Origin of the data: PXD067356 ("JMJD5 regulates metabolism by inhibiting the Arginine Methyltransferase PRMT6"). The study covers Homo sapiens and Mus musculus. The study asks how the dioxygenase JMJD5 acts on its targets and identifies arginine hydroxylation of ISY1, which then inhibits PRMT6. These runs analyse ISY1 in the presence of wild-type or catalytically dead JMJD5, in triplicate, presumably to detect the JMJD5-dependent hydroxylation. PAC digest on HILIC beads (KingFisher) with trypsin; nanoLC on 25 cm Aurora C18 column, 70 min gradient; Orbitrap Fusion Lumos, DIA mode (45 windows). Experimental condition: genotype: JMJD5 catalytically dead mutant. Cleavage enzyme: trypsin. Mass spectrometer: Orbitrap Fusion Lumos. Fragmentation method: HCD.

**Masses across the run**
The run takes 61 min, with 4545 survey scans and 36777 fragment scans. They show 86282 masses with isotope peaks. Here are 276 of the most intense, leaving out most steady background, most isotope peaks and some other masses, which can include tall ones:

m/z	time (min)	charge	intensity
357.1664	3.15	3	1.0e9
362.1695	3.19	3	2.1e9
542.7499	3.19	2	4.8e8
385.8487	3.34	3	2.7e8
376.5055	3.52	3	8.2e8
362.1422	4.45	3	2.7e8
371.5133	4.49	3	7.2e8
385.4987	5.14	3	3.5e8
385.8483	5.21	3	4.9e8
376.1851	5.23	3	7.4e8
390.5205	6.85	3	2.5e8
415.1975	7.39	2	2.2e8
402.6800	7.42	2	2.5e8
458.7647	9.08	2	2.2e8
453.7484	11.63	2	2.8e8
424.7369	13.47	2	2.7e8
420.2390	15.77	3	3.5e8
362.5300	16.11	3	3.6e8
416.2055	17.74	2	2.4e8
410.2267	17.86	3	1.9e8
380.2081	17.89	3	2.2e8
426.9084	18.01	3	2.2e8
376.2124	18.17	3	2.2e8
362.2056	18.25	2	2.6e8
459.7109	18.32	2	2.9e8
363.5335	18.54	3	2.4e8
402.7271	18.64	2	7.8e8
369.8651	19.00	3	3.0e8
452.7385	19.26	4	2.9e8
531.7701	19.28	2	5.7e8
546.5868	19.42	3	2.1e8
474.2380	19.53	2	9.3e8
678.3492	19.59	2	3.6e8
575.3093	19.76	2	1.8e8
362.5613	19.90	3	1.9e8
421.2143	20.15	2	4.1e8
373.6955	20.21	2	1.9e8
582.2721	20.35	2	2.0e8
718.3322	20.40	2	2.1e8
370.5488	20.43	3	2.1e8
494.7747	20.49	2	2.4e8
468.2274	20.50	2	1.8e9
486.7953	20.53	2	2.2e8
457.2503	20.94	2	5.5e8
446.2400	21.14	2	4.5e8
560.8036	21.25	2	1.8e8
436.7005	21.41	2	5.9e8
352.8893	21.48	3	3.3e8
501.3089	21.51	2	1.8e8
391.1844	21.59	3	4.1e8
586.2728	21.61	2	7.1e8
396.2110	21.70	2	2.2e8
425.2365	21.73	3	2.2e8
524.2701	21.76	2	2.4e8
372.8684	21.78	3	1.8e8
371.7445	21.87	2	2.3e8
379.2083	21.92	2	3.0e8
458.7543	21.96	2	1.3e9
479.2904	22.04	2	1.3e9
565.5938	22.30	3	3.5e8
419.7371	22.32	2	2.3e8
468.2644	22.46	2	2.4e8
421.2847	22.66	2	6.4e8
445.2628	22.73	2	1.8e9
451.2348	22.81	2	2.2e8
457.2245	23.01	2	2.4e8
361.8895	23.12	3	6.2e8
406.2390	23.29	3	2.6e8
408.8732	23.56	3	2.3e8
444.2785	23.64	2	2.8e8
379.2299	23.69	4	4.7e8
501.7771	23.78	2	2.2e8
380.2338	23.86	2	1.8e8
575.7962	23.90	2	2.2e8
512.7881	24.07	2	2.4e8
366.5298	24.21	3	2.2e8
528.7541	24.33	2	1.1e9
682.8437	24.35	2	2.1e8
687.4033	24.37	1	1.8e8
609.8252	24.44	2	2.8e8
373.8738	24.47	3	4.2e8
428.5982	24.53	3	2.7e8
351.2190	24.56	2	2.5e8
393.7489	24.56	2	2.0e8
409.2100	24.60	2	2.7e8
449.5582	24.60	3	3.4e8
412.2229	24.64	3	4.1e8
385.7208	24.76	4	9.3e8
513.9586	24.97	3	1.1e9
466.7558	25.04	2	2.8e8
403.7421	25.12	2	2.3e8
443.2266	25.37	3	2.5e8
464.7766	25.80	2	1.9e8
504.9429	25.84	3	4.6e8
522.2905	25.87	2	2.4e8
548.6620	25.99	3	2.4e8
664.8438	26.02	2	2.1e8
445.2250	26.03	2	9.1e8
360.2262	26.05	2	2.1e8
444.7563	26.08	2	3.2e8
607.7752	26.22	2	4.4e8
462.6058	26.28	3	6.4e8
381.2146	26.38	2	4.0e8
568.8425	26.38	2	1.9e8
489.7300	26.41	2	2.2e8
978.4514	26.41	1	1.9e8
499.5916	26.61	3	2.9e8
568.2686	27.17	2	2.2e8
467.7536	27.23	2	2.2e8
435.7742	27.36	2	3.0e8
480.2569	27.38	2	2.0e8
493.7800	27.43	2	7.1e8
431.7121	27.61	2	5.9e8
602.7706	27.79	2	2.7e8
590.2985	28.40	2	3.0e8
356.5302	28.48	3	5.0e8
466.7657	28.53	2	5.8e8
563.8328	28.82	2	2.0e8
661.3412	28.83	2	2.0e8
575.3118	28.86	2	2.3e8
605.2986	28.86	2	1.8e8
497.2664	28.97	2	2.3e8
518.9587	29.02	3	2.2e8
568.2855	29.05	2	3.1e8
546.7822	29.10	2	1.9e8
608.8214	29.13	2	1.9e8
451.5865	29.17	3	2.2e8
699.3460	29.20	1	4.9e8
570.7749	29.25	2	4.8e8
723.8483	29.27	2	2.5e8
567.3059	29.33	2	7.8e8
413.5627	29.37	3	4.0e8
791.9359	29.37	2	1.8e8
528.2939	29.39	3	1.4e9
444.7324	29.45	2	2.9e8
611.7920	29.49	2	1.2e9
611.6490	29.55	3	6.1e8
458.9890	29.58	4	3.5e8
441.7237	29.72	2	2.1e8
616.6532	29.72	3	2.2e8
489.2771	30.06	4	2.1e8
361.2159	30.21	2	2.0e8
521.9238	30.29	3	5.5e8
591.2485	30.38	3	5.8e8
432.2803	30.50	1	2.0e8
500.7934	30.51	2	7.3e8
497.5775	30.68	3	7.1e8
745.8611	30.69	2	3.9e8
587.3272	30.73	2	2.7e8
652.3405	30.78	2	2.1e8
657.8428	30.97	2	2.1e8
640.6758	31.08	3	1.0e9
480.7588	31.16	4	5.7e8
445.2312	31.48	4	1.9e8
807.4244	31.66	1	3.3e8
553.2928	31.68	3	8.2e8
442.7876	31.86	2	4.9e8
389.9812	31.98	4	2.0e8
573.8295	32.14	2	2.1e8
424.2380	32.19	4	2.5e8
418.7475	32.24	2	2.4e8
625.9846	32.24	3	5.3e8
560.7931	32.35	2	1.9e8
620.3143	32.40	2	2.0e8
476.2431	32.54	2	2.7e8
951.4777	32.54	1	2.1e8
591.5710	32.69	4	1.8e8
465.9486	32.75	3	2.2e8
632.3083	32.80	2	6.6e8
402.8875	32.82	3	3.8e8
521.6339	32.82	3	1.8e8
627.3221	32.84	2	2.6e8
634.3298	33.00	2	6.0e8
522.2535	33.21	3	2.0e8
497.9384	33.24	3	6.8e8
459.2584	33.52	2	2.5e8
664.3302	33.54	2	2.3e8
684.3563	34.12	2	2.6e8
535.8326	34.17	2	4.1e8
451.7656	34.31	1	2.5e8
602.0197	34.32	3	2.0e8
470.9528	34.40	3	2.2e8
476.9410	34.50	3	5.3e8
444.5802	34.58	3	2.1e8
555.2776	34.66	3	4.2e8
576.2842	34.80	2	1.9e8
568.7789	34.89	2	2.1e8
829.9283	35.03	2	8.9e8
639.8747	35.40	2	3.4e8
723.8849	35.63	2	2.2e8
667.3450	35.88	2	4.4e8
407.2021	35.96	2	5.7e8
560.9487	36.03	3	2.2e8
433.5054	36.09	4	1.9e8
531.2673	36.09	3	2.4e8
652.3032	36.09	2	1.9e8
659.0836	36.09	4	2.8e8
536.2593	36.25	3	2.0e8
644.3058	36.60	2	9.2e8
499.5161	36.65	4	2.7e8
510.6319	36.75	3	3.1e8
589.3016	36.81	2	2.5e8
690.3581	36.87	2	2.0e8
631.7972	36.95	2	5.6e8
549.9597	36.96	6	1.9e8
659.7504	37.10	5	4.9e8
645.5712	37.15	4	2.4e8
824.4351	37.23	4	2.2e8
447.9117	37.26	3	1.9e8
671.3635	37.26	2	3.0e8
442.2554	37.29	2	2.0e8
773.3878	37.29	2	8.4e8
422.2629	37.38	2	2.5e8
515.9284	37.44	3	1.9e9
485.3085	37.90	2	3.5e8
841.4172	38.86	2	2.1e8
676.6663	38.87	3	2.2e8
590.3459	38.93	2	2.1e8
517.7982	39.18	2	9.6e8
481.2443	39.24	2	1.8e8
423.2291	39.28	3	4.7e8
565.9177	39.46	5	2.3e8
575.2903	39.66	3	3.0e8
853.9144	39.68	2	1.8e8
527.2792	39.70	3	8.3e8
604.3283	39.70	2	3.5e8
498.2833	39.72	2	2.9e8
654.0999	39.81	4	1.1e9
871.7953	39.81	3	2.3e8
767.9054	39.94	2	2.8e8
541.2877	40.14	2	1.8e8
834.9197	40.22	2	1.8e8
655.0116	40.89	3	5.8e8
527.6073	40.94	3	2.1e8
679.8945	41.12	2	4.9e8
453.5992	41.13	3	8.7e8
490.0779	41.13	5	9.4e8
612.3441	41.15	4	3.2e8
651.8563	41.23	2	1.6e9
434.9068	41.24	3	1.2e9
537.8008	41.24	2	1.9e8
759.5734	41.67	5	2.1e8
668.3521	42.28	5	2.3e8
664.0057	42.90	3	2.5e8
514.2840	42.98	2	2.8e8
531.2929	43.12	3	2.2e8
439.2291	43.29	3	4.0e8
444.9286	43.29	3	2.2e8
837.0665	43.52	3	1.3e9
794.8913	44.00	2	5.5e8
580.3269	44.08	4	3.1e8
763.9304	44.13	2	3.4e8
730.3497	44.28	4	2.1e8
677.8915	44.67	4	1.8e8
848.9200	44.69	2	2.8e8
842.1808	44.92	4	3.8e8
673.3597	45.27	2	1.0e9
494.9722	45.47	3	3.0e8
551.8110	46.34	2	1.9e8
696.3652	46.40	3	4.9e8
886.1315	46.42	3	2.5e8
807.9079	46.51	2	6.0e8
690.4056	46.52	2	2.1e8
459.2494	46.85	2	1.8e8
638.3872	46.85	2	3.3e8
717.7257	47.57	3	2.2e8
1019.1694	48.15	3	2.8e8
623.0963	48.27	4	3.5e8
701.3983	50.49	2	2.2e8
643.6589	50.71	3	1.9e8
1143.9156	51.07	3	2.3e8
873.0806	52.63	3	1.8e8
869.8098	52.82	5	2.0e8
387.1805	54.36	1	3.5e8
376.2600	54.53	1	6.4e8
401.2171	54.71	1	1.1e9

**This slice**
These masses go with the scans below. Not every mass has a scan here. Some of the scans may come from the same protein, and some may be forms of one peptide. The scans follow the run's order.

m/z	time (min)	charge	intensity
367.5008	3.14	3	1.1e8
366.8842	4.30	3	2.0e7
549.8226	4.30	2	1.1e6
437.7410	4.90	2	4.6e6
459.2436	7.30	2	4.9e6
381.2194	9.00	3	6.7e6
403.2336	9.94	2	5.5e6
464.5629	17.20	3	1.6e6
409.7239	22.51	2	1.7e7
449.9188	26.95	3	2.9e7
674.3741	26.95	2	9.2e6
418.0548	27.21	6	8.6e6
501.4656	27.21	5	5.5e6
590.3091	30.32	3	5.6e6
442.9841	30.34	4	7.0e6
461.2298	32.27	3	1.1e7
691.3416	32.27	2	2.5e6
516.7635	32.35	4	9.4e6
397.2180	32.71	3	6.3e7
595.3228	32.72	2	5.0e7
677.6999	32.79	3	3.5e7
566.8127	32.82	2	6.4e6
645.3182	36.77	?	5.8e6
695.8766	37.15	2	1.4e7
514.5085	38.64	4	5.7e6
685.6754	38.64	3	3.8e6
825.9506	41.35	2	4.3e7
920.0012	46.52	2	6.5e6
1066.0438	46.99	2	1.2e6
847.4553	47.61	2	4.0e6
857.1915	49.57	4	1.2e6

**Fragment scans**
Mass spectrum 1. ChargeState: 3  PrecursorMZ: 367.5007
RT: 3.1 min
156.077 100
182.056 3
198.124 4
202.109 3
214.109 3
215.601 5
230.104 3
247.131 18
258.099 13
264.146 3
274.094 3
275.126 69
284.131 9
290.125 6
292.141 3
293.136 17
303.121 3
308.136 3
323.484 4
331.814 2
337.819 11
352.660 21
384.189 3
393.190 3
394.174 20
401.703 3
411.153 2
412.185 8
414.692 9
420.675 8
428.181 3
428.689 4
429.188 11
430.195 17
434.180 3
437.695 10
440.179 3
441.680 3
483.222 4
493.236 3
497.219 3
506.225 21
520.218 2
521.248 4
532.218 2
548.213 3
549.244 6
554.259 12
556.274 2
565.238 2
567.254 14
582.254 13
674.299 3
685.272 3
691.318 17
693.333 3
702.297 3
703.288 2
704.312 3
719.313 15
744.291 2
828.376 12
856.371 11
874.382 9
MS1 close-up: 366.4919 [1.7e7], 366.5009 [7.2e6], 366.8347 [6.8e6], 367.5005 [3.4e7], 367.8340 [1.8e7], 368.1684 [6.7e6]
Top hit: unidentified

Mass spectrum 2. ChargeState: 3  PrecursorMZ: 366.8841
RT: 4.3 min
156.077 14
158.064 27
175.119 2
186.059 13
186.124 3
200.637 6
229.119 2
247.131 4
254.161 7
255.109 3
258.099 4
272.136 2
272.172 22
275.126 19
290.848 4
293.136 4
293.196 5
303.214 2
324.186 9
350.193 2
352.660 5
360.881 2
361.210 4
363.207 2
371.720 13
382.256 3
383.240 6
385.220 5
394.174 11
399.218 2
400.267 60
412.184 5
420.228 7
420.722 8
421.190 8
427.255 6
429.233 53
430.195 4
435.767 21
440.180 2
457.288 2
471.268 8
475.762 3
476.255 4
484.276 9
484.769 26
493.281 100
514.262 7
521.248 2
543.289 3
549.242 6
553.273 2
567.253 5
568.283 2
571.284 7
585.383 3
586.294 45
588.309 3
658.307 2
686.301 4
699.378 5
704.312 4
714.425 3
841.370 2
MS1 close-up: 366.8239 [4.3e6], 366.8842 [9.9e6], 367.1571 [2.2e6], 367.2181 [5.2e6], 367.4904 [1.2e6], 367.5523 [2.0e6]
Top hit: IDREGKPRK
Confidence in the match: confident
Annotated peaks: 186.124: GK internal | 200.637: y3++ | 229.119: b2 | 254.161: PR internal | 272.136: DR internal | 290.848: y7+++ | 293.196: y5++ | 303.214: y2 | 350.193: b6++ | 360.881: prec-H2O+++ | 361.210: prec-NH3+++ | 382.256: y3-H2O | 383.240: y3-NH3 | 385.220: b3 | 400.267: y3 | 427.255: y7-NH3++ | 435.767: y7++ | 471.268: REGK internal | 484.276: y8-H2O++ | 484.769: y8-NH3++ | 493.281: y8++ | 514.262: b4 | 543.289: a5 | 553.273: b5-H2O | 571.284: b5 | 585.383: y5 | 699.378: b6 | 714.425: y6

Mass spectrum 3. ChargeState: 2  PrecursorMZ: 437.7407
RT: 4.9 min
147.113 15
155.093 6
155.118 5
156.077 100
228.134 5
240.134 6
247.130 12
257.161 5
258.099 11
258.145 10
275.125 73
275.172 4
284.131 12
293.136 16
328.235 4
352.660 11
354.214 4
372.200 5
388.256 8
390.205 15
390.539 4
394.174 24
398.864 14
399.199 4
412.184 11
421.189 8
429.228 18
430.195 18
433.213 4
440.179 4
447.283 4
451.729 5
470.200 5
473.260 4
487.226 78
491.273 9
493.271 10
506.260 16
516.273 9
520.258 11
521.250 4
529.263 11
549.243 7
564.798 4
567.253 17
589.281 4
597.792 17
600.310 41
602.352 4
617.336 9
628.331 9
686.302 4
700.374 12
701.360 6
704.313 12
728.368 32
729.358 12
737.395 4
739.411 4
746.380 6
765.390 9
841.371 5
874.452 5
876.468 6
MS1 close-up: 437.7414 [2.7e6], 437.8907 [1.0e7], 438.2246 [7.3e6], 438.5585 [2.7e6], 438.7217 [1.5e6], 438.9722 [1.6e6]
Top hit: RSQDLQK
Confidence in the match: likely
Annotated peaks: 147.113: y1 | 257.161: y2-H2O | 258.145: y2-NH3 | 275.172: y2 | 372.200: b3 | 388.256: y3 | 429.228: prec-NH3++ | 470.200: b4-NH3 | 487.226: b4 | 600.310: b5 | 700.374: a6 | 728.368: b6

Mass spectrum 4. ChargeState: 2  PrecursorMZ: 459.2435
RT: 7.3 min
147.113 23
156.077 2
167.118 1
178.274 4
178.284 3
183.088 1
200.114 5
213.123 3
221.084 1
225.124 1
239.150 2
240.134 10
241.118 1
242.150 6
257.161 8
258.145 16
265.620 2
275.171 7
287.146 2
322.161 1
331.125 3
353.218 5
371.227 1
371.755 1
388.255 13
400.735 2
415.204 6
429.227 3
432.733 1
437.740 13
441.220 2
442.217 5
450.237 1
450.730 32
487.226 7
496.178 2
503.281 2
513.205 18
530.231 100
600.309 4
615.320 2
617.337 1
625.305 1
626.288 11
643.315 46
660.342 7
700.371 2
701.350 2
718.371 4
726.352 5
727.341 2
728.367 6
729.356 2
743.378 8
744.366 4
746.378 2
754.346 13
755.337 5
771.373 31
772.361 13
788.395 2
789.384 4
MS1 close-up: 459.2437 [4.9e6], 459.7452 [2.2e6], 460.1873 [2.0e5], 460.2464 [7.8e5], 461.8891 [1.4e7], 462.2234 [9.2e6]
Top hit: (+43.01)-RSQDLQK
Confidence in the match: probable
Annotated peaks: 147.113: y1 | 200.114: b1 | 242.150: LQ internal | 257.161: y2-H2O | 258.145: y2-NH3 | 265.620: b4++ | 275.171: y2 | 287.146: b2 | 322.161: b5++ | 331.125: SQD internal | 371.227: y3-NH3 | 388.255: y3 | 415.204: b3 | 450.237: prec-H2O++ | 450.730: prec-NH3++ | 503.281: y4 | 513.205: b4-NH3 | 530.231: b4 | 615.320: a5 | 625.305: b5-H2O | 626.288: b5-NH3 | 643.315: b5 | 701.350: y6-NH3 | 718.371: y6 | 743.378: a6 | 754.346: b6-NH3 | 771.373: b6

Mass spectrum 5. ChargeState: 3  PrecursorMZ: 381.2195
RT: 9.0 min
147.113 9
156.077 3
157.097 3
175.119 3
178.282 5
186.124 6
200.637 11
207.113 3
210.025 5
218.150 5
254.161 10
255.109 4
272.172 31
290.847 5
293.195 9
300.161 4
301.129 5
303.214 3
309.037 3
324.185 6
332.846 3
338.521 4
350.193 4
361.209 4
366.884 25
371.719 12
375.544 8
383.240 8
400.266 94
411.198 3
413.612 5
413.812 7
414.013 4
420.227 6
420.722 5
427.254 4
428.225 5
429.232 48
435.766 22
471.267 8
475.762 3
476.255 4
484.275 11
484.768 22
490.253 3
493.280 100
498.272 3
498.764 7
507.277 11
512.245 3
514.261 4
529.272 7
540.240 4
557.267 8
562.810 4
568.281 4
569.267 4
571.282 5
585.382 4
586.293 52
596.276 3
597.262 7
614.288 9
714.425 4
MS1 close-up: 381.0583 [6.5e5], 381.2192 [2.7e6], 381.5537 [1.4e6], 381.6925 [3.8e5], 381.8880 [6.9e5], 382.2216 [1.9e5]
Relative to scan 2, the neutral mass is about 43.01 Da heavier. Shared peaks include scan 2's y3, y3++, y5, y5++, y6, y7++, y7+++ and y8++. Moved by the same mass: that scan's b3 to 428.225, b4 to 557.267, b5 to 614.288.
Top hit: (+43.01)-IDREGKPRK
Confidence in the match: probable
Annotated peaks: 147.113: y1 | 157.097: b1 | 186.124: GK internal | 200.637: y3++ | 254.161: PR internal | 290.847: y7+++ | 293.195: y5++ | 303.214: y2 | 375.544: prec-NH3+++ | 383.240: y3-NH3 | 400.266: y3 | 411.198: b3-NH3 | 427.254: y7-NH3++ | 428.225: b3 | 435.766: y7++ | 471.267: REGK internal | 484.275: y8-H2O++ | 484.768: y8-NH3++ | 493.280: y8++ | 498.272: b8++ | 529.272: a4 | 540.240: b4-NH3 | 557.267: b4 | 585.382: y5 | 586.293: a5 | 596.276: b5-H2O | 597.262: b5-NH3 | 614.288: b5 | 714.425: y6

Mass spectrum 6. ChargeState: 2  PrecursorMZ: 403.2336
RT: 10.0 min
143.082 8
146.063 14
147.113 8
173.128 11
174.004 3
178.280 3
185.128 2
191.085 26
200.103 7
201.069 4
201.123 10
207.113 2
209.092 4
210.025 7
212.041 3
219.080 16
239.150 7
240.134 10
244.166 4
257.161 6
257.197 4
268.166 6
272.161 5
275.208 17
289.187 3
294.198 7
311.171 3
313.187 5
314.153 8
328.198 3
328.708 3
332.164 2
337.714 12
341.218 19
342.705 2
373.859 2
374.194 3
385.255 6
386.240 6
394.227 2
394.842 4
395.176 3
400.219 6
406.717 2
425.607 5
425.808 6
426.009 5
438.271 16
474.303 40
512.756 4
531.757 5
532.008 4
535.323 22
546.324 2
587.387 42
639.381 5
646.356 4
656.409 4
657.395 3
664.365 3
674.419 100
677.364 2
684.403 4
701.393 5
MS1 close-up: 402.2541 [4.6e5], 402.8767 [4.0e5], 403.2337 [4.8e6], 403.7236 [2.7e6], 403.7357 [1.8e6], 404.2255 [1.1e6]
Top hit: MSLAQKK
Confidence in the match: confident
Annotated peaks: 147.113: y1 | 173.128: SL-CO internal | 185.128: LA internal | 191.085: a2 | 200.103: AQ internal | 201.069: b2-H2O | 201.123: SL internal | 219.080: b2 | 257.161: QK internal | 257.197: y2-H2O | 272.161: SLA internal | 275.208: y2 | 294.198: y5++ | 313.187: LAQ internal | 314.153: b3-H2O | 328.198: AQK internal | 328.708: y6-H2O++ | 332.164: b3 | 337.714: y6++ | 385.255: y3-H2O | 386.240: y3-NH3 | 394.227: prec-H2O++ | 400.219: SLAQ internal | 474.303: y4 | 587.387: y5 | 656.409: y6-H2O | 657.395: y6-NH3 | 674.419: y6
Probably co-isolated: AAEPPPPK [z=2] - 143.082: b2 | 244.166: y2 | 341.218: y3 | 438.271: y4 | 535.323: y5 | 664.365: y6

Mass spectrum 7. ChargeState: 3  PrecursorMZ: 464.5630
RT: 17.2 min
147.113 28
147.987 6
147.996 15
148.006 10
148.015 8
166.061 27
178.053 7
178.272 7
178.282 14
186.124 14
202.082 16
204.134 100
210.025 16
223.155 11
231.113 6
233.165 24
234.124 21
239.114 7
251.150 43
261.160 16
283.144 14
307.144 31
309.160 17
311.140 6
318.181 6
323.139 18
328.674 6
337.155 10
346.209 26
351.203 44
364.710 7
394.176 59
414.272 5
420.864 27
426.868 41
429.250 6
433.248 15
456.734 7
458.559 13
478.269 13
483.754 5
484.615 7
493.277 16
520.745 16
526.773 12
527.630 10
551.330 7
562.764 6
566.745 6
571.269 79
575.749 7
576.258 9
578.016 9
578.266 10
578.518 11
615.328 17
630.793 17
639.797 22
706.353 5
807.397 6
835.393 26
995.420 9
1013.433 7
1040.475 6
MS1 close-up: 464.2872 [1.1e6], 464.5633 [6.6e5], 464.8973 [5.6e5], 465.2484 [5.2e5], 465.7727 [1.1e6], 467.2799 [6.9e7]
Top hit: IHTGERVYEC(+57.02)K
Confidence in the match: confident
Annotated peaks: 147.113: y1 | 223.155: a2 | 251.150: b2 | 307.144: y2 | 426.868: y10+++ | 458.559: prec-H2O+++ | 520.745: y8++ | 571.269: y9++ | 630.793: y10-H2O++ | 639.797: y10++ | 1040.475: y8

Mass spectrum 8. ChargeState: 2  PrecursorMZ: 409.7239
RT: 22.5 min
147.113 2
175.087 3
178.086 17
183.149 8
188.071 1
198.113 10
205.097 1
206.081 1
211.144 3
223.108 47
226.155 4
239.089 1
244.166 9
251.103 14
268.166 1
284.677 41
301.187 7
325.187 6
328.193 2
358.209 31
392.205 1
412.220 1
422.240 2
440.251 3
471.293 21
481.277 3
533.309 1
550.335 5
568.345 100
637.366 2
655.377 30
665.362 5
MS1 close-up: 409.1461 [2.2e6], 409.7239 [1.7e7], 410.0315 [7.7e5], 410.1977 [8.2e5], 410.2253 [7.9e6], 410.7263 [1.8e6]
Top hit: YSPLGGPK
Confidence in the match: probable
Annotated peaks: 147.113: y1 | 183.149: PL-CO internal | 211.144: PL internal | 223.108: a2 | 226.155: y2-H2O | 244.166: y2 | 251.103: b2 | 268.166: PLG internal | 284.677: y6++ | 301.187: y3 | 325.187: PLGG internal | 328.193: y7++ | 358.209: y4 | 422.240: PLGGP internal | 471.293: y5 | 568.345: y6 | 637.366: y7-H2O | 655.377: y7

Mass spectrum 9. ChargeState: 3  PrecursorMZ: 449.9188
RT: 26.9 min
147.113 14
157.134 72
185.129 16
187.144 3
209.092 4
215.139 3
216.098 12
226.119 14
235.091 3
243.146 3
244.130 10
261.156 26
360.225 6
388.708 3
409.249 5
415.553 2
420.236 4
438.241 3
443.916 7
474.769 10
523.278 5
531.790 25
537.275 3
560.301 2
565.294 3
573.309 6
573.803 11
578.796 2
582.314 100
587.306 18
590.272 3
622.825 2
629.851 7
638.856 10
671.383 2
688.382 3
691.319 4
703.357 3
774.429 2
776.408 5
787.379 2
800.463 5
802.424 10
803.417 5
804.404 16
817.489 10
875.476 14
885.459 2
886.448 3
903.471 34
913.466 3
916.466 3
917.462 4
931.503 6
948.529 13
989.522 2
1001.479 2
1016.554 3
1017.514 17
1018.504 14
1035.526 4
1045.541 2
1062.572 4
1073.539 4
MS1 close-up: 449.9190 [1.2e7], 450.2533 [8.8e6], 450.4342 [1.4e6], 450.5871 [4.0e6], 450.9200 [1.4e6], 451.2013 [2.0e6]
Top hit: ALTNMSRTLVNK
Confidence in the match: confident
Annotated peaks: 147.113: y1 | 157.134: a2 | 185.129: b2 | 187.144: LT-CO internal | 215.139: LT internal | 216.098: TN internal | 243.146: y2-H2O | 244.130: y2-NH3 | 261.156: y2 | 360.225: y3 | 409.249: y7++ | 443.916: prec-H2O+++ | 474.769: y8++ | 523.278: y9-NH3++ | 531.790: y9++ | 573.309: y10-H2O++ | 573.803: y10-NH3++ | 582.314: y10++ | 629.851: y11-H2O++ | 638.856: y11++ | 800.463: y7-NH3 | 817.489: y7 | 931.503: y8-NH3 | 948.529: y8 | 1045.541: y9-NH3 | 1062.572: y9

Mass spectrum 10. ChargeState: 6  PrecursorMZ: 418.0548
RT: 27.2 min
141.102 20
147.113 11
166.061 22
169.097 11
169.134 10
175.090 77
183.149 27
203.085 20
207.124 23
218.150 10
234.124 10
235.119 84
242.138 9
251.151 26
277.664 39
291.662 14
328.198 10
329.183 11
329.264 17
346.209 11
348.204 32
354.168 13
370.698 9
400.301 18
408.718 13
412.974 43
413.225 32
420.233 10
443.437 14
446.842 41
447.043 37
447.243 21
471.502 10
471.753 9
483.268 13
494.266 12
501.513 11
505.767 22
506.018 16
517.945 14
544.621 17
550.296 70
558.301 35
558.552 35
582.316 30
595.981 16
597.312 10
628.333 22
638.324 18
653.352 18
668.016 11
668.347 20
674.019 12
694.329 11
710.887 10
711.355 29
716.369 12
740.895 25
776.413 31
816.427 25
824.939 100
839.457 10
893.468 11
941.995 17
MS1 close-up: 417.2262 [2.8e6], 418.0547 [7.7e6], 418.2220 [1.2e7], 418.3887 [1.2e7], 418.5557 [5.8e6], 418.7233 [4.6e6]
Top hit: AMAPLHPHPAGMRINVVNNHQAK
Confidence in the match: confident
Annotated peaks: 147.113: y1 | 175.090: a2 | 203.085: b2 | 218.150: y2 | 242.138: y4++ | 328.198: y3-H2O | 329.183: y3-NH3 | 346.209: y3 | 348.204: PLH internal | 413.225: MAPL internal | 483.268: y4 | 494.266: b14+++ | 517.945: y14+++ | 550.296: y15+++ | 582.316: PLHPH internal | 595.981: y16+++ | 597.312: y5 | 628.333: y17+++ | 674.019: y18+++ | 694.329: y6-NH3 | 711.355: y6 | 740.895: b14++ | 776.413: y14++ | 816.427: y15-NH3++ | 824.939: y15++ | 893.468: y16++ | 941.995: y17++

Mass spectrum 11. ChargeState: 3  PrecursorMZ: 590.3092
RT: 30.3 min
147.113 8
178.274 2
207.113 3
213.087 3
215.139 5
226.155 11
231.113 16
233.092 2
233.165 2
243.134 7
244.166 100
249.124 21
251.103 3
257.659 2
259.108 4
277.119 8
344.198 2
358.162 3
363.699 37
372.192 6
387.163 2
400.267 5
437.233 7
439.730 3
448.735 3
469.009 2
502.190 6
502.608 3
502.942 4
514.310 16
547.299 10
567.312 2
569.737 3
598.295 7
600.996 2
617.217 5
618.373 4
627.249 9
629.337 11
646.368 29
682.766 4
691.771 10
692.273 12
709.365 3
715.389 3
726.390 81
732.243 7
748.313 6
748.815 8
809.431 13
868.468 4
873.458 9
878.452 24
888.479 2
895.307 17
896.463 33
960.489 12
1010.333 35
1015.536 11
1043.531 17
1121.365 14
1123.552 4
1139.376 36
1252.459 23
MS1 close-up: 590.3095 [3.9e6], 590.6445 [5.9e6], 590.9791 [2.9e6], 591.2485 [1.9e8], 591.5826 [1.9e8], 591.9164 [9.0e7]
Top hit: NRIYVYSFPDNPRK
Confidence in the match: confident
Annotated peaks: 147.113: y1 | 213.087: PD internal | 233.092: YS-H2O internal | 251.103: YS internal | 257.659: y4++ | 363.699: y6++ | 400.267: y3 | 437.233: y7++ | 439.730: b7-H2O++ | 448.735: b7++ | 514.310: y4 | 547.299: b4 | 618.373: a5 | 629.337: y5 | 646.368: b5 | 709.365: y6-NH3 | 726.390: y6 | 809.431: b6 | 868.468: a7 | 873.458: y7 | 878.452: b7-H2O | 896.463: b7 | 960.489: y8 | 1015.536: a8 | 1043.531: b8 | 1123.552: y9

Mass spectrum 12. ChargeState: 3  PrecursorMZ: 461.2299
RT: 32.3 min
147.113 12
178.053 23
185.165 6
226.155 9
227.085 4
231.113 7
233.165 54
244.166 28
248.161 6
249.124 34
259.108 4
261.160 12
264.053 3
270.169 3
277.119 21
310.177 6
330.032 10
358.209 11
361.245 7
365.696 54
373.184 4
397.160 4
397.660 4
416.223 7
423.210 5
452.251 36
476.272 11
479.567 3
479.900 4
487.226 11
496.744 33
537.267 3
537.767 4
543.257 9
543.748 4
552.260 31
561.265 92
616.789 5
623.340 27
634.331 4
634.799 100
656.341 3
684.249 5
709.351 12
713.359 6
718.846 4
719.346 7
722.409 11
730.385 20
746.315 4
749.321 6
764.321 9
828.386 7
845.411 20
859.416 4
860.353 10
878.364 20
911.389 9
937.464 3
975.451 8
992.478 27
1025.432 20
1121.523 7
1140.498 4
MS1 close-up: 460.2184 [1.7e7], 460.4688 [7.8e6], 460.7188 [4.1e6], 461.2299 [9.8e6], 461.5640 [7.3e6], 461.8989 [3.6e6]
Top hit: LFEFDTRDNPK
Confidence in the match: confident
Annotated peaks: 147.113: y1 | 226.155: y2-H2O | 233.165: a2 | 244.166: y2 | 249.124: FE-CO internal | 259.108: FE-H2O internal | 261.160: b2 | 277.119: FE internal | 358.209: y3 | 365.696: y6++ | 373.184: DTR internal | 423.210: y7++ | 487.226: TRDN internal | 496.744: y8++ | 537.267: b4 | 552.260: y9-H2O++ | 561.265: y9++ | 634.799: y10++ | 713.359: y6-NH3 | 730.385: y6 | 828.386: y7-NH3 | 845.411: y7 | 975.451: y8-NH3 | 992.478: y8 | 1121.523: y9

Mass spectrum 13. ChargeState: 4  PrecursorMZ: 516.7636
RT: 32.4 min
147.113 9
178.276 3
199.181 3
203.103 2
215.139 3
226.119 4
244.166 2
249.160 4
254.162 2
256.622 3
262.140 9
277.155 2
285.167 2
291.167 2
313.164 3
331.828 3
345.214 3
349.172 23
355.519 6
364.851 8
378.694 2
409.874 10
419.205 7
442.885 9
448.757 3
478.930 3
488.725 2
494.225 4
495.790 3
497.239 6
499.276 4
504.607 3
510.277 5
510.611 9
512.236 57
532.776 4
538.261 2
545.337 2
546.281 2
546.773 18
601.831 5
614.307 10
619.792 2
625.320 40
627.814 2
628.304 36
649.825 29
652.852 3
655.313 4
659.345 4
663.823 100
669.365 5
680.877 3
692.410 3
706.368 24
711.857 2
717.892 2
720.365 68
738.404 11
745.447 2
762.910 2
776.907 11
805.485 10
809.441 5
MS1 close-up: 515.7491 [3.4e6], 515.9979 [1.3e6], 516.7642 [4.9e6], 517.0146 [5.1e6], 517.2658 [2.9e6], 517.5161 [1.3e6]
Top hit: RPEGMHREVYALLYSDK
Confidence in the match: confident
Annotated peaks: 147.113: y1 | 249.160: LY-CO internal | 254.162: b2 | 256.622: y4++ | 262.140: y2 | 277.155: LY internal | 313.164: y5++ | 331.828: b8+++ | 349.172: y3 | 364.851: b9+++ | 419.205: b10+++ | 442.885: b11+++ | 488.725: b8-NH3++ | 494.225: y4-H2O | 497.239: b8++ | 512.236: y4 | 538.261: b9-NH3++ | 546.773: b9++ | 619.792: b10-NH3++ | 625.320: y5 | 628.304: b10++ | 655.313: b11-NH3++ | 663.823: b11++ | 711.857: b12-NH3++ | 720.365: b12++ | 738.404: y6 | 776.907: b13++ | 809.441: y7

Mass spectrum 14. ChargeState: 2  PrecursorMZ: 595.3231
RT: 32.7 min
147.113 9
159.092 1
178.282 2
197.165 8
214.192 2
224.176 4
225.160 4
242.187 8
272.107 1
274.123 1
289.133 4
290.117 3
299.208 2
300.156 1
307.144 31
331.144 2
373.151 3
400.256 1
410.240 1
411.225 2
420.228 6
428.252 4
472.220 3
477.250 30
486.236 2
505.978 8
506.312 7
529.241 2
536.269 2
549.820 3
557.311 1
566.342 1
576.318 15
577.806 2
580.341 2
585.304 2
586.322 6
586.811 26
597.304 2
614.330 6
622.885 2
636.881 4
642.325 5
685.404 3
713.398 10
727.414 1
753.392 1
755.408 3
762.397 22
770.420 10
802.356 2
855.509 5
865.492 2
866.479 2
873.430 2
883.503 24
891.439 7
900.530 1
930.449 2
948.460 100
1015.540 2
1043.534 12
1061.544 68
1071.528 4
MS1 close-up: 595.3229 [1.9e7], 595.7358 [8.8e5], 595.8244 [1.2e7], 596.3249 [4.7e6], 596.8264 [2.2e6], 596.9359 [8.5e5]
Top hit: KLGEWVGLC(+57.02)K
Confidence in the match: confident
Annotated peaks: 147.113: y1 | 159.092: immonium W | 214.192: a2 | 224.176: b2-H2O | 225.160: b2-NH3 | 242.187: b2 | 274.123: LC(+57.02) internal | 289.133: y2-H2O | 290.117: y2-NH3 | 299.208: b3 | 300.156: LGE internal | 307.144: y2 | 331.144: GLC(+57.02) internal | 373.151: GEW internal | 400.256: a4 | 410.240: b4-H2O | 411.225: b4-NH3 | 420.228: y3 | 428.252: b4 | 472.220: GEWV internal | 477.250: y4 | 486.236: LGEW internal | 576.318: y5 | 586.322: prec-H2O++ | 586.811: prec-NH3++ | 597.304: b5-NH3 | 614.330: b5 | 685.404: a6 | 713.398: b6 | 753.392: b7-NH3 | 762.397: y6 | 770.420: b7 | 855.509: a8 | 865.492: b8-H2O | 866.479: b8-NH3 | 873.430: y7-H2O | 883.503: b8 | 891.439: y7 | 930.449: y8-H2O | 948.460: y8 | 1015.540: a9 | 1043.534: b9 | 1061.544: y9

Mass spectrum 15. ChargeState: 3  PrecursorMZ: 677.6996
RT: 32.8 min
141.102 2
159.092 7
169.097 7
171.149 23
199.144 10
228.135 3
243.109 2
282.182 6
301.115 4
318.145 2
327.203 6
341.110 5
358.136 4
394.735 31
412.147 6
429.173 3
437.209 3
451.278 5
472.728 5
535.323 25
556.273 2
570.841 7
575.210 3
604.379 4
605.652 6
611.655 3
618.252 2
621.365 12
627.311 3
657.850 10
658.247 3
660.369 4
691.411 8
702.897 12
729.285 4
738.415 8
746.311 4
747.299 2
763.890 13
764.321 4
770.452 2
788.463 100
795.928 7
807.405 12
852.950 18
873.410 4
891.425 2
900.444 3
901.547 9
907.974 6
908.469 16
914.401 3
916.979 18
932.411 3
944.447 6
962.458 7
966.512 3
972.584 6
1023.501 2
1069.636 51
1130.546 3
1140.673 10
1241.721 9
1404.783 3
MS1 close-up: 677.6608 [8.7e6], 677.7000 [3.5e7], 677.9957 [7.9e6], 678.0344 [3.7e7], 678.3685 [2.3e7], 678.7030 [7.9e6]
Top hit: VVQNDAYTAPALPSSIRTK
Confidence in the match: confident
Annotated peaks: 141.102: AP-CO internal | 169.097: AP internal | 171.149: a2 | 199.144: b2 | 228.135: VQ internal | 243.109: QN internal | 282.182: PAL internal | 301.115: NDA internal | 327.203: b3 | 358.136: QND internal | 394.735: y7++ | 429.173: QNDA internal | 451.278: y8++ | 535.323: y10++ | 556.273: b5 | 570.841: y11++ | 604.379: y5 | 611.655: y17+++ | 621.365: y12++ | 627.311: b6 | 691.411: y6 | 702.897: y13++ | 738.415: y14++ | 770.452: y7-H2O | 788.463: y7 | 795.928: y15++ | 852.950: y16++ | 873.410: b8-H2O | 891.425: b8 | 901.547: y8 | 907.974: y17-H2O++ | 908.469: y17-NH3++ | 916.979: y17++ | 944.447: b9-H2O | 962.458: b9 | 966.512: y18++ | 972.584: y9 | 1069.636: y10 | 1130.546: b11 | 1140.673: y11 | 1241.721: y12 | 1404.783: y13

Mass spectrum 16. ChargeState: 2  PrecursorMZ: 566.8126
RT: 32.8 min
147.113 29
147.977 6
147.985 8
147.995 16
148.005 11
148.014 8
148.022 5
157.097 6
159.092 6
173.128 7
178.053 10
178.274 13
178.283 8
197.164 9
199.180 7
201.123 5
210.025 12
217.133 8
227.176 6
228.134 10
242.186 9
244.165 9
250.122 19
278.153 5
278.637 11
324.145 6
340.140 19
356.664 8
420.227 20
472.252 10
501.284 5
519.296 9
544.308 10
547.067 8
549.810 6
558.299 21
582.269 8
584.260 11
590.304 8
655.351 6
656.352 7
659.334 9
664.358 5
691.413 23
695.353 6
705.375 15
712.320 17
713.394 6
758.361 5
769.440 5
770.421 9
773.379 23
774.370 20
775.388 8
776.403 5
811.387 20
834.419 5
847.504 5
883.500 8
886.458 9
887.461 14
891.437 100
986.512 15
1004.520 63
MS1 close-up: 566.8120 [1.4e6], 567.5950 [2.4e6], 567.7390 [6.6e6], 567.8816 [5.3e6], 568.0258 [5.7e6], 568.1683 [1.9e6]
Against scan 14, the neutral mass is about 57.02 Da lighter. Recurring here: scan 14's b2, b6, b7, b8 and y1. Moved by the same mass: that scan's b9 to 986.512, y2 to 250.122, y4 to 420.227, y5 to 519.296, y6 to 705.375.
Top hit: KLGEWVGLCK
Confidence in the match: confident
Annotated peaks: 147.113: y1 | 157.097: VG internal | 159.092: immonium W | 242.186: b2 | 250.122: y2 | 420.227: y4 | 519.296: y5 | 558.299: prec-NH3++ | 705.375: y6 | 713.394: b6 | 770.421: b7 | 834.419: y7 | 883.500: b8 | 891.437: y8 | 986.512: b9 | 1004.520: y9

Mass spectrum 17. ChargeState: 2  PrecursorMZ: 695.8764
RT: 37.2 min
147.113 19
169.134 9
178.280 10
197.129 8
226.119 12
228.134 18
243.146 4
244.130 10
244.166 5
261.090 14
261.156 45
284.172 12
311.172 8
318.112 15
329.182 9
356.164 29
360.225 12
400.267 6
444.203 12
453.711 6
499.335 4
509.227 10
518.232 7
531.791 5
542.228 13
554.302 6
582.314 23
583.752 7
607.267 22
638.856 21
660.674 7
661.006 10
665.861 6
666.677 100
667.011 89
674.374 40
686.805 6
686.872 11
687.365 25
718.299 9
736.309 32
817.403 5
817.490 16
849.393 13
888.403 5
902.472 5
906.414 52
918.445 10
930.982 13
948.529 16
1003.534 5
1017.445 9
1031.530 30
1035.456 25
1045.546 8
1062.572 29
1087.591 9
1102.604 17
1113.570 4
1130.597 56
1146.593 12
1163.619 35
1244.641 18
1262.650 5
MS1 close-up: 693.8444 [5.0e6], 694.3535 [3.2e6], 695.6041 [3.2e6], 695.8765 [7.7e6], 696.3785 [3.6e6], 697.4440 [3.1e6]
Relative to scan 9, this peptide measures about 43.00 Da heavier. The peaks in common include that scan's y2, y3, y7, y8, y9, y9++, y10++ and y11++. Moved by the same mass: scan 9's b2 to 228.134.
Top hit: (+43.01)-ALTNMSRTLVNK
Confidence in the match: likely
Annotated peaks: 147.113: y1 | 228.134: b2 | 243.146: y2-H2O | 244.130: y2-NH3 | 261.156: y2 | 311.172: b3-H2O | 329.182: b3 | 360.225: y3 | 531.791: y9++ | 582.314: y10++ | 638.856: y11++ | 686.872: prec-H2O++ | 687.365: prec-NH3++ | 817.403: b7 | 817.490: y7 | 918.445: b8 | 948.529: y8 | 1003.534: a9 | 1031.530: b9 | 1045.546: y9-NH3 | 1062.572: y9 | 1102.604: a10 | 1113.570: b10-NH3 | 1130.597: b10 | 1146.593: y10-NH3 | 1163.619: y10 | 1244.641: b11

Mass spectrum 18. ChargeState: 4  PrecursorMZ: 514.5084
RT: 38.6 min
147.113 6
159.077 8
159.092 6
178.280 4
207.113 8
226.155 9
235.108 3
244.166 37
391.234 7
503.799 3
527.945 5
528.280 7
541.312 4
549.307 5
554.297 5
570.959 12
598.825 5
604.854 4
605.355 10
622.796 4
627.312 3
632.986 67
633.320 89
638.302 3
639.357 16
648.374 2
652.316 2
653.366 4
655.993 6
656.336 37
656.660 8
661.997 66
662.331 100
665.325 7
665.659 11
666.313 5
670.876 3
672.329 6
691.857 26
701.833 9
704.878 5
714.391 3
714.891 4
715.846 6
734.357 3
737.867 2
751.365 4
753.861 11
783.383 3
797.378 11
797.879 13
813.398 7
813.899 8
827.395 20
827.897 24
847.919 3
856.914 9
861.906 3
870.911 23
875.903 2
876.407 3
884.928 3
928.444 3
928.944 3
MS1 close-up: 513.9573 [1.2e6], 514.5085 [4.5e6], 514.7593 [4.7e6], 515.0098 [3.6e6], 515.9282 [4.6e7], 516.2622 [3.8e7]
Top hit: ASWEERDRMIQVYFPK
Confidence in the match: confident
Annotated peaks: 147.113: y1 | 159.077: b2 | 159.092: immonium W | 226.155: y2-H2O | 244.166: y2 | 391.234: y3 | 527.945: y12+++ | 528.280: y12+++ M+1 | 554.297: y4 | 570.959: y13+++ | 632.986: y14+++ | 633.320: y14+++ M+1 | 653.366: y5 | 661.997: y15+++ | 662.331: y15+++ M+1 | 701.833: b11++ | 751.365: b12++

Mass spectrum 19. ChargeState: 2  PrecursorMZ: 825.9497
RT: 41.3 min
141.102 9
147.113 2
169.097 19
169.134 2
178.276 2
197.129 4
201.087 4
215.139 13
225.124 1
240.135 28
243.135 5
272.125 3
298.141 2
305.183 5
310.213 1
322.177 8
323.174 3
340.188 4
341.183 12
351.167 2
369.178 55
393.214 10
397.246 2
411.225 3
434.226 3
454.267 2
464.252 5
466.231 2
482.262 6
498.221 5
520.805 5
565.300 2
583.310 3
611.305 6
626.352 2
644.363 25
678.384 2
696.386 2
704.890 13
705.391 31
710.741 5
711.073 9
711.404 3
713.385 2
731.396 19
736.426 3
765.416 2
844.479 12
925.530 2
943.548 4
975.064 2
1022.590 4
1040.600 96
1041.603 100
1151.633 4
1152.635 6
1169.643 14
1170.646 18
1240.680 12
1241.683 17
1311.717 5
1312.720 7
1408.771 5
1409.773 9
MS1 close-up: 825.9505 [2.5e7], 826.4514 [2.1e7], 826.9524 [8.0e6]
Top hit: ELPAAEPVLSPLEGTK
Confidence in the match: confident
Annotated peaks: 141.102: PA-CO internal | 147.113: y1 | 169.097: PA internal | 169.134: PV-CO internal | 197.129: PV internal | 201.087: AE internal | 215.139: a2 | 225.124: b2-H2O | 240.135: PAA internal | 243.135: b2 | 272.125: AAE internal | 298.141: AEP internal | 305.183: y3 | 310.213: PVL internal | 322.177: b3-H2O | 340.188: b3 | 369.178: PAAE internal | 393.214: b4-H2O | 397.246: PVLS internal | 411.225: b4 | 434.226: y4 | 454.267: a5 | 464.252: b5-H2O | 466.231: PAAEP internal | 482.262: b5 | 520.805: y10++ | 565.300: PAAEPV internal | 583.310: a6 | 611.305: b6 | 626.352: y6-H2O | 644.363: y6 | 704.890: y14++ | 713.385: y7-H2O | 731.396: y7 | 844.479: y8 | 925.530: y9-H2O | 943.548: y9 | 1022.590: y10-H2O | 1040.600: y10 | 1041.603: y10 M+1 | 1151.633: y11-H2O | 1152.635: y11-H2O M+1 | 1169.643: y11 | 1170.646: y11 M+1 | 1240.680: y12 | 1241.683: y12 M+1 | 1311.717: y13 | 1312.720: y13 M+1 | 1408.771: y14

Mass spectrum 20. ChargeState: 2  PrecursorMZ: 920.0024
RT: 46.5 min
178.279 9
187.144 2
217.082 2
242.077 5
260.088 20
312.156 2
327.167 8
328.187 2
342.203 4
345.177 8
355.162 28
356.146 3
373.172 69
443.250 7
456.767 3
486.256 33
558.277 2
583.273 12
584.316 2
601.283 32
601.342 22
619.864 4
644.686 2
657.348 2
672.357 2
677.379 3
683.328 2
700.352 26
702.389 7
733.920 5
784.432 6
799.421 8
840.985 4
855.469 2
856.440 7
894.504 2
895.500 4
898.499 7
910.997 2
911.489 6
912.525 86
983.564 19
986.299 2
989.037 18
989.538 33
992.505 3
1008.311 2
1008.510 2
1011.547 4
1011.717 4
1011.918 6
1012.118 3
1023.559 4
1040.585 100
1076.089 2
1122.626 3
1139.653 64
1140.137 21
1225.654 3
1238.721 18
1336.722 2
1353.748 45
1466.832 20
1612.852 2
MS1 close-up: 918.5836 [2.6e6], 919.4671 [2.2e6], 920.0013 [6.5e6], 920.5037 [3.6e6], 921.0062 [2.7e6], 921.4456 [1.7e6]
Top hit: (+43.01)-DTIIDVVGAPLTPNSRK
Confidence in the match: probable
Annotated peaks: 242.077: b2-H2O | 260.088: b2 | 328.187: IDV internal | 342.203: IID internal | 345.177: a3 | 355.162: b3-H2O | 373.172: b3 | 443.250: TIID internal | 456.767: y8++ | 486.256: b4 | 583.273: b5-H2O | 584.316: y5-NH3 | 601.283: b5 | 601.342: y5 | 619.864: y12++ | 672.357: a6 | 677.379: y13++ | 700.352: b6 | 702.389: y6 | 733.920: y14++ | 799.421: b7 | 840.985: y16++ | 856.440: b8 | 895.500: y8-NH3 | 910.997: prec-H2O++ | 911.489: prec-NH3++ | 912.525: y8 | 983.564: y9 | 1023.559: y10-NH3 | 1040.585: y10 | 1122.626: y11-NH3 | 1139.653: y11 | 1238.721: y12 | 1336.722: y13-NH3 | 1353.748: y13 | 1466.832: y14

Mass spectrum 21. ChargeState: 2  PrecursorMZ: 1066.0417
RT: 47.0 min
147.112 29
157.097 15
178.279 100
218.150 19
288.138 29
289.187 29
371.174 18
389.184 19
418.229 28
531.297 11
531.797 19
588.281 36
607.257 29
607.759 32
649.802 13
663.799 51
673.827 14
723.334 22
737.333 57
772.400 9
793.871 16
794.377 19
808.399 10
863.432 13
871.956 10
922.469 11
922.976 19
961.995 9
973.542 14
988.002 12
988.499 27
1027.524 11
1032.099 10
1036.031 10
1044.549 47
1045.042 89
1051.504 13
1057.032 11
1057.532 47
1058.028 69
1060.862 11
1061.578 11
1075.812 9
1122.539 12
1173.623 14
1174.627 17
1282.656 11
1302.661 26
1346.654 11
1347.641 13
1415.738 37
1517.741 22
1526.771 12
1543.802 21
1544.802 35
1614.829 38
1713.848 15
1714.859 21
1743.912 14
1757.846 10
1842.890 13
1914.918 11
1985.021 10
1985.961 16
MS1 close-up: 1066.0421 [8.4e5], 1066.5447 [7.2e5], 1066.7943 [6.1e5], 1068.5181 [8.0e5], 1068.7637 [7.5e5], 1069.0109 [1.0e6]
Top hit: (+43.01)-LMTQAQLEEATRQAVEAAK
Confidence in the match: probable
Annotated peaks: 147.112: y1 | 157.097: b1 | 218.150: y2 | 288.138: b2 | 289.187: y3 | 371.174: b3-H2O | 389.184: b3 | 418.229: y4 | 588.281: b5 | 772.400: y14++ | 863.432: y16-NH3++ | 871.956: y16++ | 922.469: y17++ | 922.976: y17++ M+1 | 973.542: y9 | 988.002: y18++ | 988.499: y18++ M+1 | 1057.032: prec-H2O++ | 1057.532: prec-NH3++ | 1058.028: prec-NH3++ M+1 | 1173.623: y11 | 1174.627: y11 M+1 | 1302.661: y12 | 1415.738: y13 | 1526.771: y14-NH3 | 1543.802: y14 | 1544.802: y14 M+1 | 1614.829: y15 | 1713.848: b15 | 1714.859: b15 M+1 | 1842.890: b16

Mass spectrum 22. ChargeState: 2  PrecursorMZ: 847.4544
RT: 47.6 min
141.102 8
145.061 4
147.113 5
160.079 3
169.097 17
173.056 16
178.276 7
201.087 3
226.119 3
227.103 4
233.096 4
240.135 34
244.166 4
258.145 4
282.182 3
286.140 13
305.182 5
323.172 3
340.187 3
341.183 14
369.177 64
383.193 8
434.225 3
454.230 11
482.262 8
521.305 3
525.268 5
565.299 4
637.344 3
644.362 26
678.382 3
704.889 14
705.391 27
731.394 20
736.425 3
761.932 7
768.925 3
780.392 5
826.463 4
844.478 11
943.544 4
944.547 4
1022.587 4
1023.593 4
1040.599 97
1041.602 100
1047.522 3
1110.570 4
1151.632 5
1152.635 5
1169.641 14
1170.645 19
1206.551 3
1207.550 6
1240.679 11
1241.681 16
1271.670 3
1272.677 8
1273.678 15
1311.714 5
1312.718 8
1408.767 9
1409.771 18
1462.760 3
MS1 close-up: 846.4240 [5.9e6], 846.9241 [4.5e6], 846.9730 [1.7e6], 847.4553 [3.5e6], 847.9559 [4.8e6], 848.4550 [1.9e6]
Relative to scan 19, this peptide measures about 43.01 Da heavier. The peaks in common include that scan's y8, y9, y10, y11, y12, y13, y14 and y14++. Moved by the same mass: scan 19's b2 to 286.140, b3 to 383.193, b4 to 454.230, b5 to 525.268.
Top hit: (+43.01)-ELPAAEPVLSPLEGTK
Confidence in the match: probable
Annotated peaks: 145.061: a1 | 147.113: y1 | 173.056: b1 | 240.135: PAA internal | 258.145: a2 | 282.182: LPA internal | 286.140: b2 | 305.182: y3 | 340.187: PLE internal | 369.177: PAAE internal | 383.193: b3 | 434.225: y4 | 454.230: b4 | 525.268: b5 | 565.299: PAAEPV internal | 644.362: y6 | 704.889: y14++ | 731.394: y7 | 826.463: y8-H2O | 844.478: y8 | 943.544: y9 | 944.547: y9 M+1 | 1022.587: y10-H2O | 1023.593: y10-H2O M+1 | 1040.599: y10 | 1041.602: y10 M+1 | 1151.632: y11-H2O | 1152.635: y11-H2O M+1 | 1169.641: y11 | 1170.645: y11 M+1 | 1240.679: y12 | 1241.681: y12 M+1 | 1311.714: y13 | 1408.767: y14

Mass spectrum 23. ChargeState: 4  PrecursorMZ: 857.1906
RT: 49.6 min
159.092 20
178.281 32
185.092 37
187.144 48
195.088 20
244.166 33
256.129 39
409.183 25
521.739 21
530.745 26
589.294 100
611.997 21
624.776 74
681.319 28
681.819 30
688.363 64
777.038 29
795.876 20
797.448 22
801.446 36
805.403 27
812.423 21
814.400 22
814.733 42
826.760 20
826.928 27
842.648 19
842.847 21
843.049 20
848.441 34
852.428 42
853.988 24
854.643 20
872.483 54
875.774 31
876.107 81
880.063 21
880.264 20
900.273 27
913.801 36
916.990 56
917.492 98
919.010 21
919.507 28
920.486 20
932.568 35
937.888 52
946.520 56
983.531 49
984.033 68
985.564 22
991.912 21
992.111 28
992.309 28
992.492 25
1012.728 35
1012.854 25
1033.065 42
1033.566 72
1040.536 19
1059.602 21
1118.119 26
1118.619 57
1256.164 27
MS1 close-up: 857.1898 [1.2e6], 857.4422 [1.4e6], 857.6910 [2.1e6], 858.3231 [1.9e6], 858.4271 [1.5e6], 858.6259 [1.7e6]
Top hit: GHLDHEQVGSMGLVEMLHRSNLLALVGGGSSPK
Confidence in the match: probable
Annotated peaks: 195.088: b2 | 244.166: y2 | 409.183: b7++ | 521.739: b10-H2O++ | 530.745: b10++ | 589.294: y7 | 624.776: b12++ | 681.319: b13++ | 681.819: b13++ M+1 | 688.363: y8 | 801.446: y9 | 814.400: b22+++ | 814.733: b22+++ M+1 | 872.483: y10 | 875.774: b24+++ | 876.107: b24+++ M+1 | 919.010: y18++ | 919.507: y18++ M+1 | 983.531: y19++ | 984.033: y19++ M+1 | 985.564: y11 | 1033.065: y20++ | 1033.566: y20++ M+1 | 1118.119: y22++ | 1118.619: y22++ M+1

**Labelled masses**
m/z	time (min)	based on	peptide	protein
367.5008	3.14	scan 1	unlabelled	-
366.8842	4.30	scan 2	IDREGKPRK	RPS12
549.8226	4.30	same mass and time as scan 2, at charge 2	IDREGKPRK	RPS12
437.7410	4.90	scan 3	RSQDLQK (uncertain)	DMAP1, if the peptide is right
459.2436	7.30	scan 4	(+43.01)-RSQDLQK	DMAP1
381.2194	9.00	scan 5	(+43.01)-IDREGKPRK	RPS12
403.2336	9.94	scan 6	MSLAQKK	RPL5
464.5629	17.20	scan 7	IHTGERVYEC(+57.02)K	ZNF623
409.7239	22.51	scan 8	YSPLGGPK	-
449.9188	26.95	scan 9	ALTNMSRTLVNK	POLDIP3
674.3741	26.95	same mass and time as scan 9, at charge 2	ALTNMSRTLVNK	POLDIP3
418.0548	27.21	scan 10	AMAPLHPHPAGMRINVVNNHQAK	POLDIP3
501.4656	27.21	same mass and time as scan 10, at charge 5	AMAPLHPHPAGMRINVVNNHQAK	POLDIP3
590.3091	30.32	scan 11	NRIYVYSFPDNPRK	WDR45
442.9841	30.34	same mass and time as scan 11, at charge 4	NRIYVYSFPDNPRK	WDR45
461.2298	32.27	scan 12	LFEFDTRDNPK	WDR45
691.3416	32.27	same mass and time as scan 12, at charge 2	LFEFDTRDNPK	WDR45
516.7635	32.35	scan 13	RPEGMHREVYALLYSDK	DMAP1
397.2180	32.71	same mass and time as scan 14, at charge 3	KLGEWVGLC(+57.02)K	RPS12
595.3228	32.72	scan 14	KLGEWVGLC(+57.02)K	RPS12
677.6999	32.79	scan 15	VVQNDAYTAPALPSSIRTK	POLDIP3
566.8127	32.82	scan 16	KLGEWVGLCK	RPS12
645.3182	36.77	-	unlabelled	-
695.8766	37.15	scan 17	(+43.01)-ALTNMSRTLVNK (uncertain)	POLDIP3, if the peptide is right
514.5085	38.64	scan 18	ASWEERDRMIQVYFPK	MRPS22
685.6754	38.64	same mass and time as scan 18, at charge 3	ASWEERDRMIQVYFPK	MRPS22
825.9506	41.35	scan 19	ELPAAEPVLSPLEGTK	POLDIP3
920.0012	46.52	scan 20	(+43.01)-DTIIDVVGAPLTPNSRK	DMAP1
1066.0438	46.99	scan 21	(+43.01)-LMTQAQLEEATRQAVEAAK	MRPS22
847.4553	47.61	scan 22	(+43.01)-ELPAAEPVLSPLEGTK	POLDIP3
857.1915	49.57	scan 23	GHLDHEQVGSMGLVEMLHRSNLLALVGGGSSPK	WDR45

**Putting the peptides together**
- Scans 2, 5, 14 and 16: 2 peptides of Small ribosomal subunit protein eS12 (RPS12, P25398). These scans cover residues 84-102 of its 132 residues.
- Scans 4, 13 and 20: 3 peptides of DNA methyltransferase 1-associated protein 1 (DMAP1, Q9NPF5). These scans cover residues 49-65, 264-270 and 434-450 of its 467 residues. Scan 3 may belong here too.
- Scans 9, 10, 15, 19 and 22: 4 peptides of Polymerase delta-interacting protein 3 (POLDIP3, Q9BY77). These scans cover residues 156-178, 230-260 and 266-281 of its 421 residues. Scan 17 may belong here too.
- Scans 11, 12 and 23: 3 peptides of WD repeat domain phosphoinositide-interacting protein 4 (WDR45, Q9Y484). These scans cover residues 41-73 and 121-145 of its 360 residues.
- Scans 18 and 21: 2 peptides of Small ribosomal subunit protein mS22 (MRPS22, P82650). These scans cover residues 105-123 and 184-199 of its 360 residues.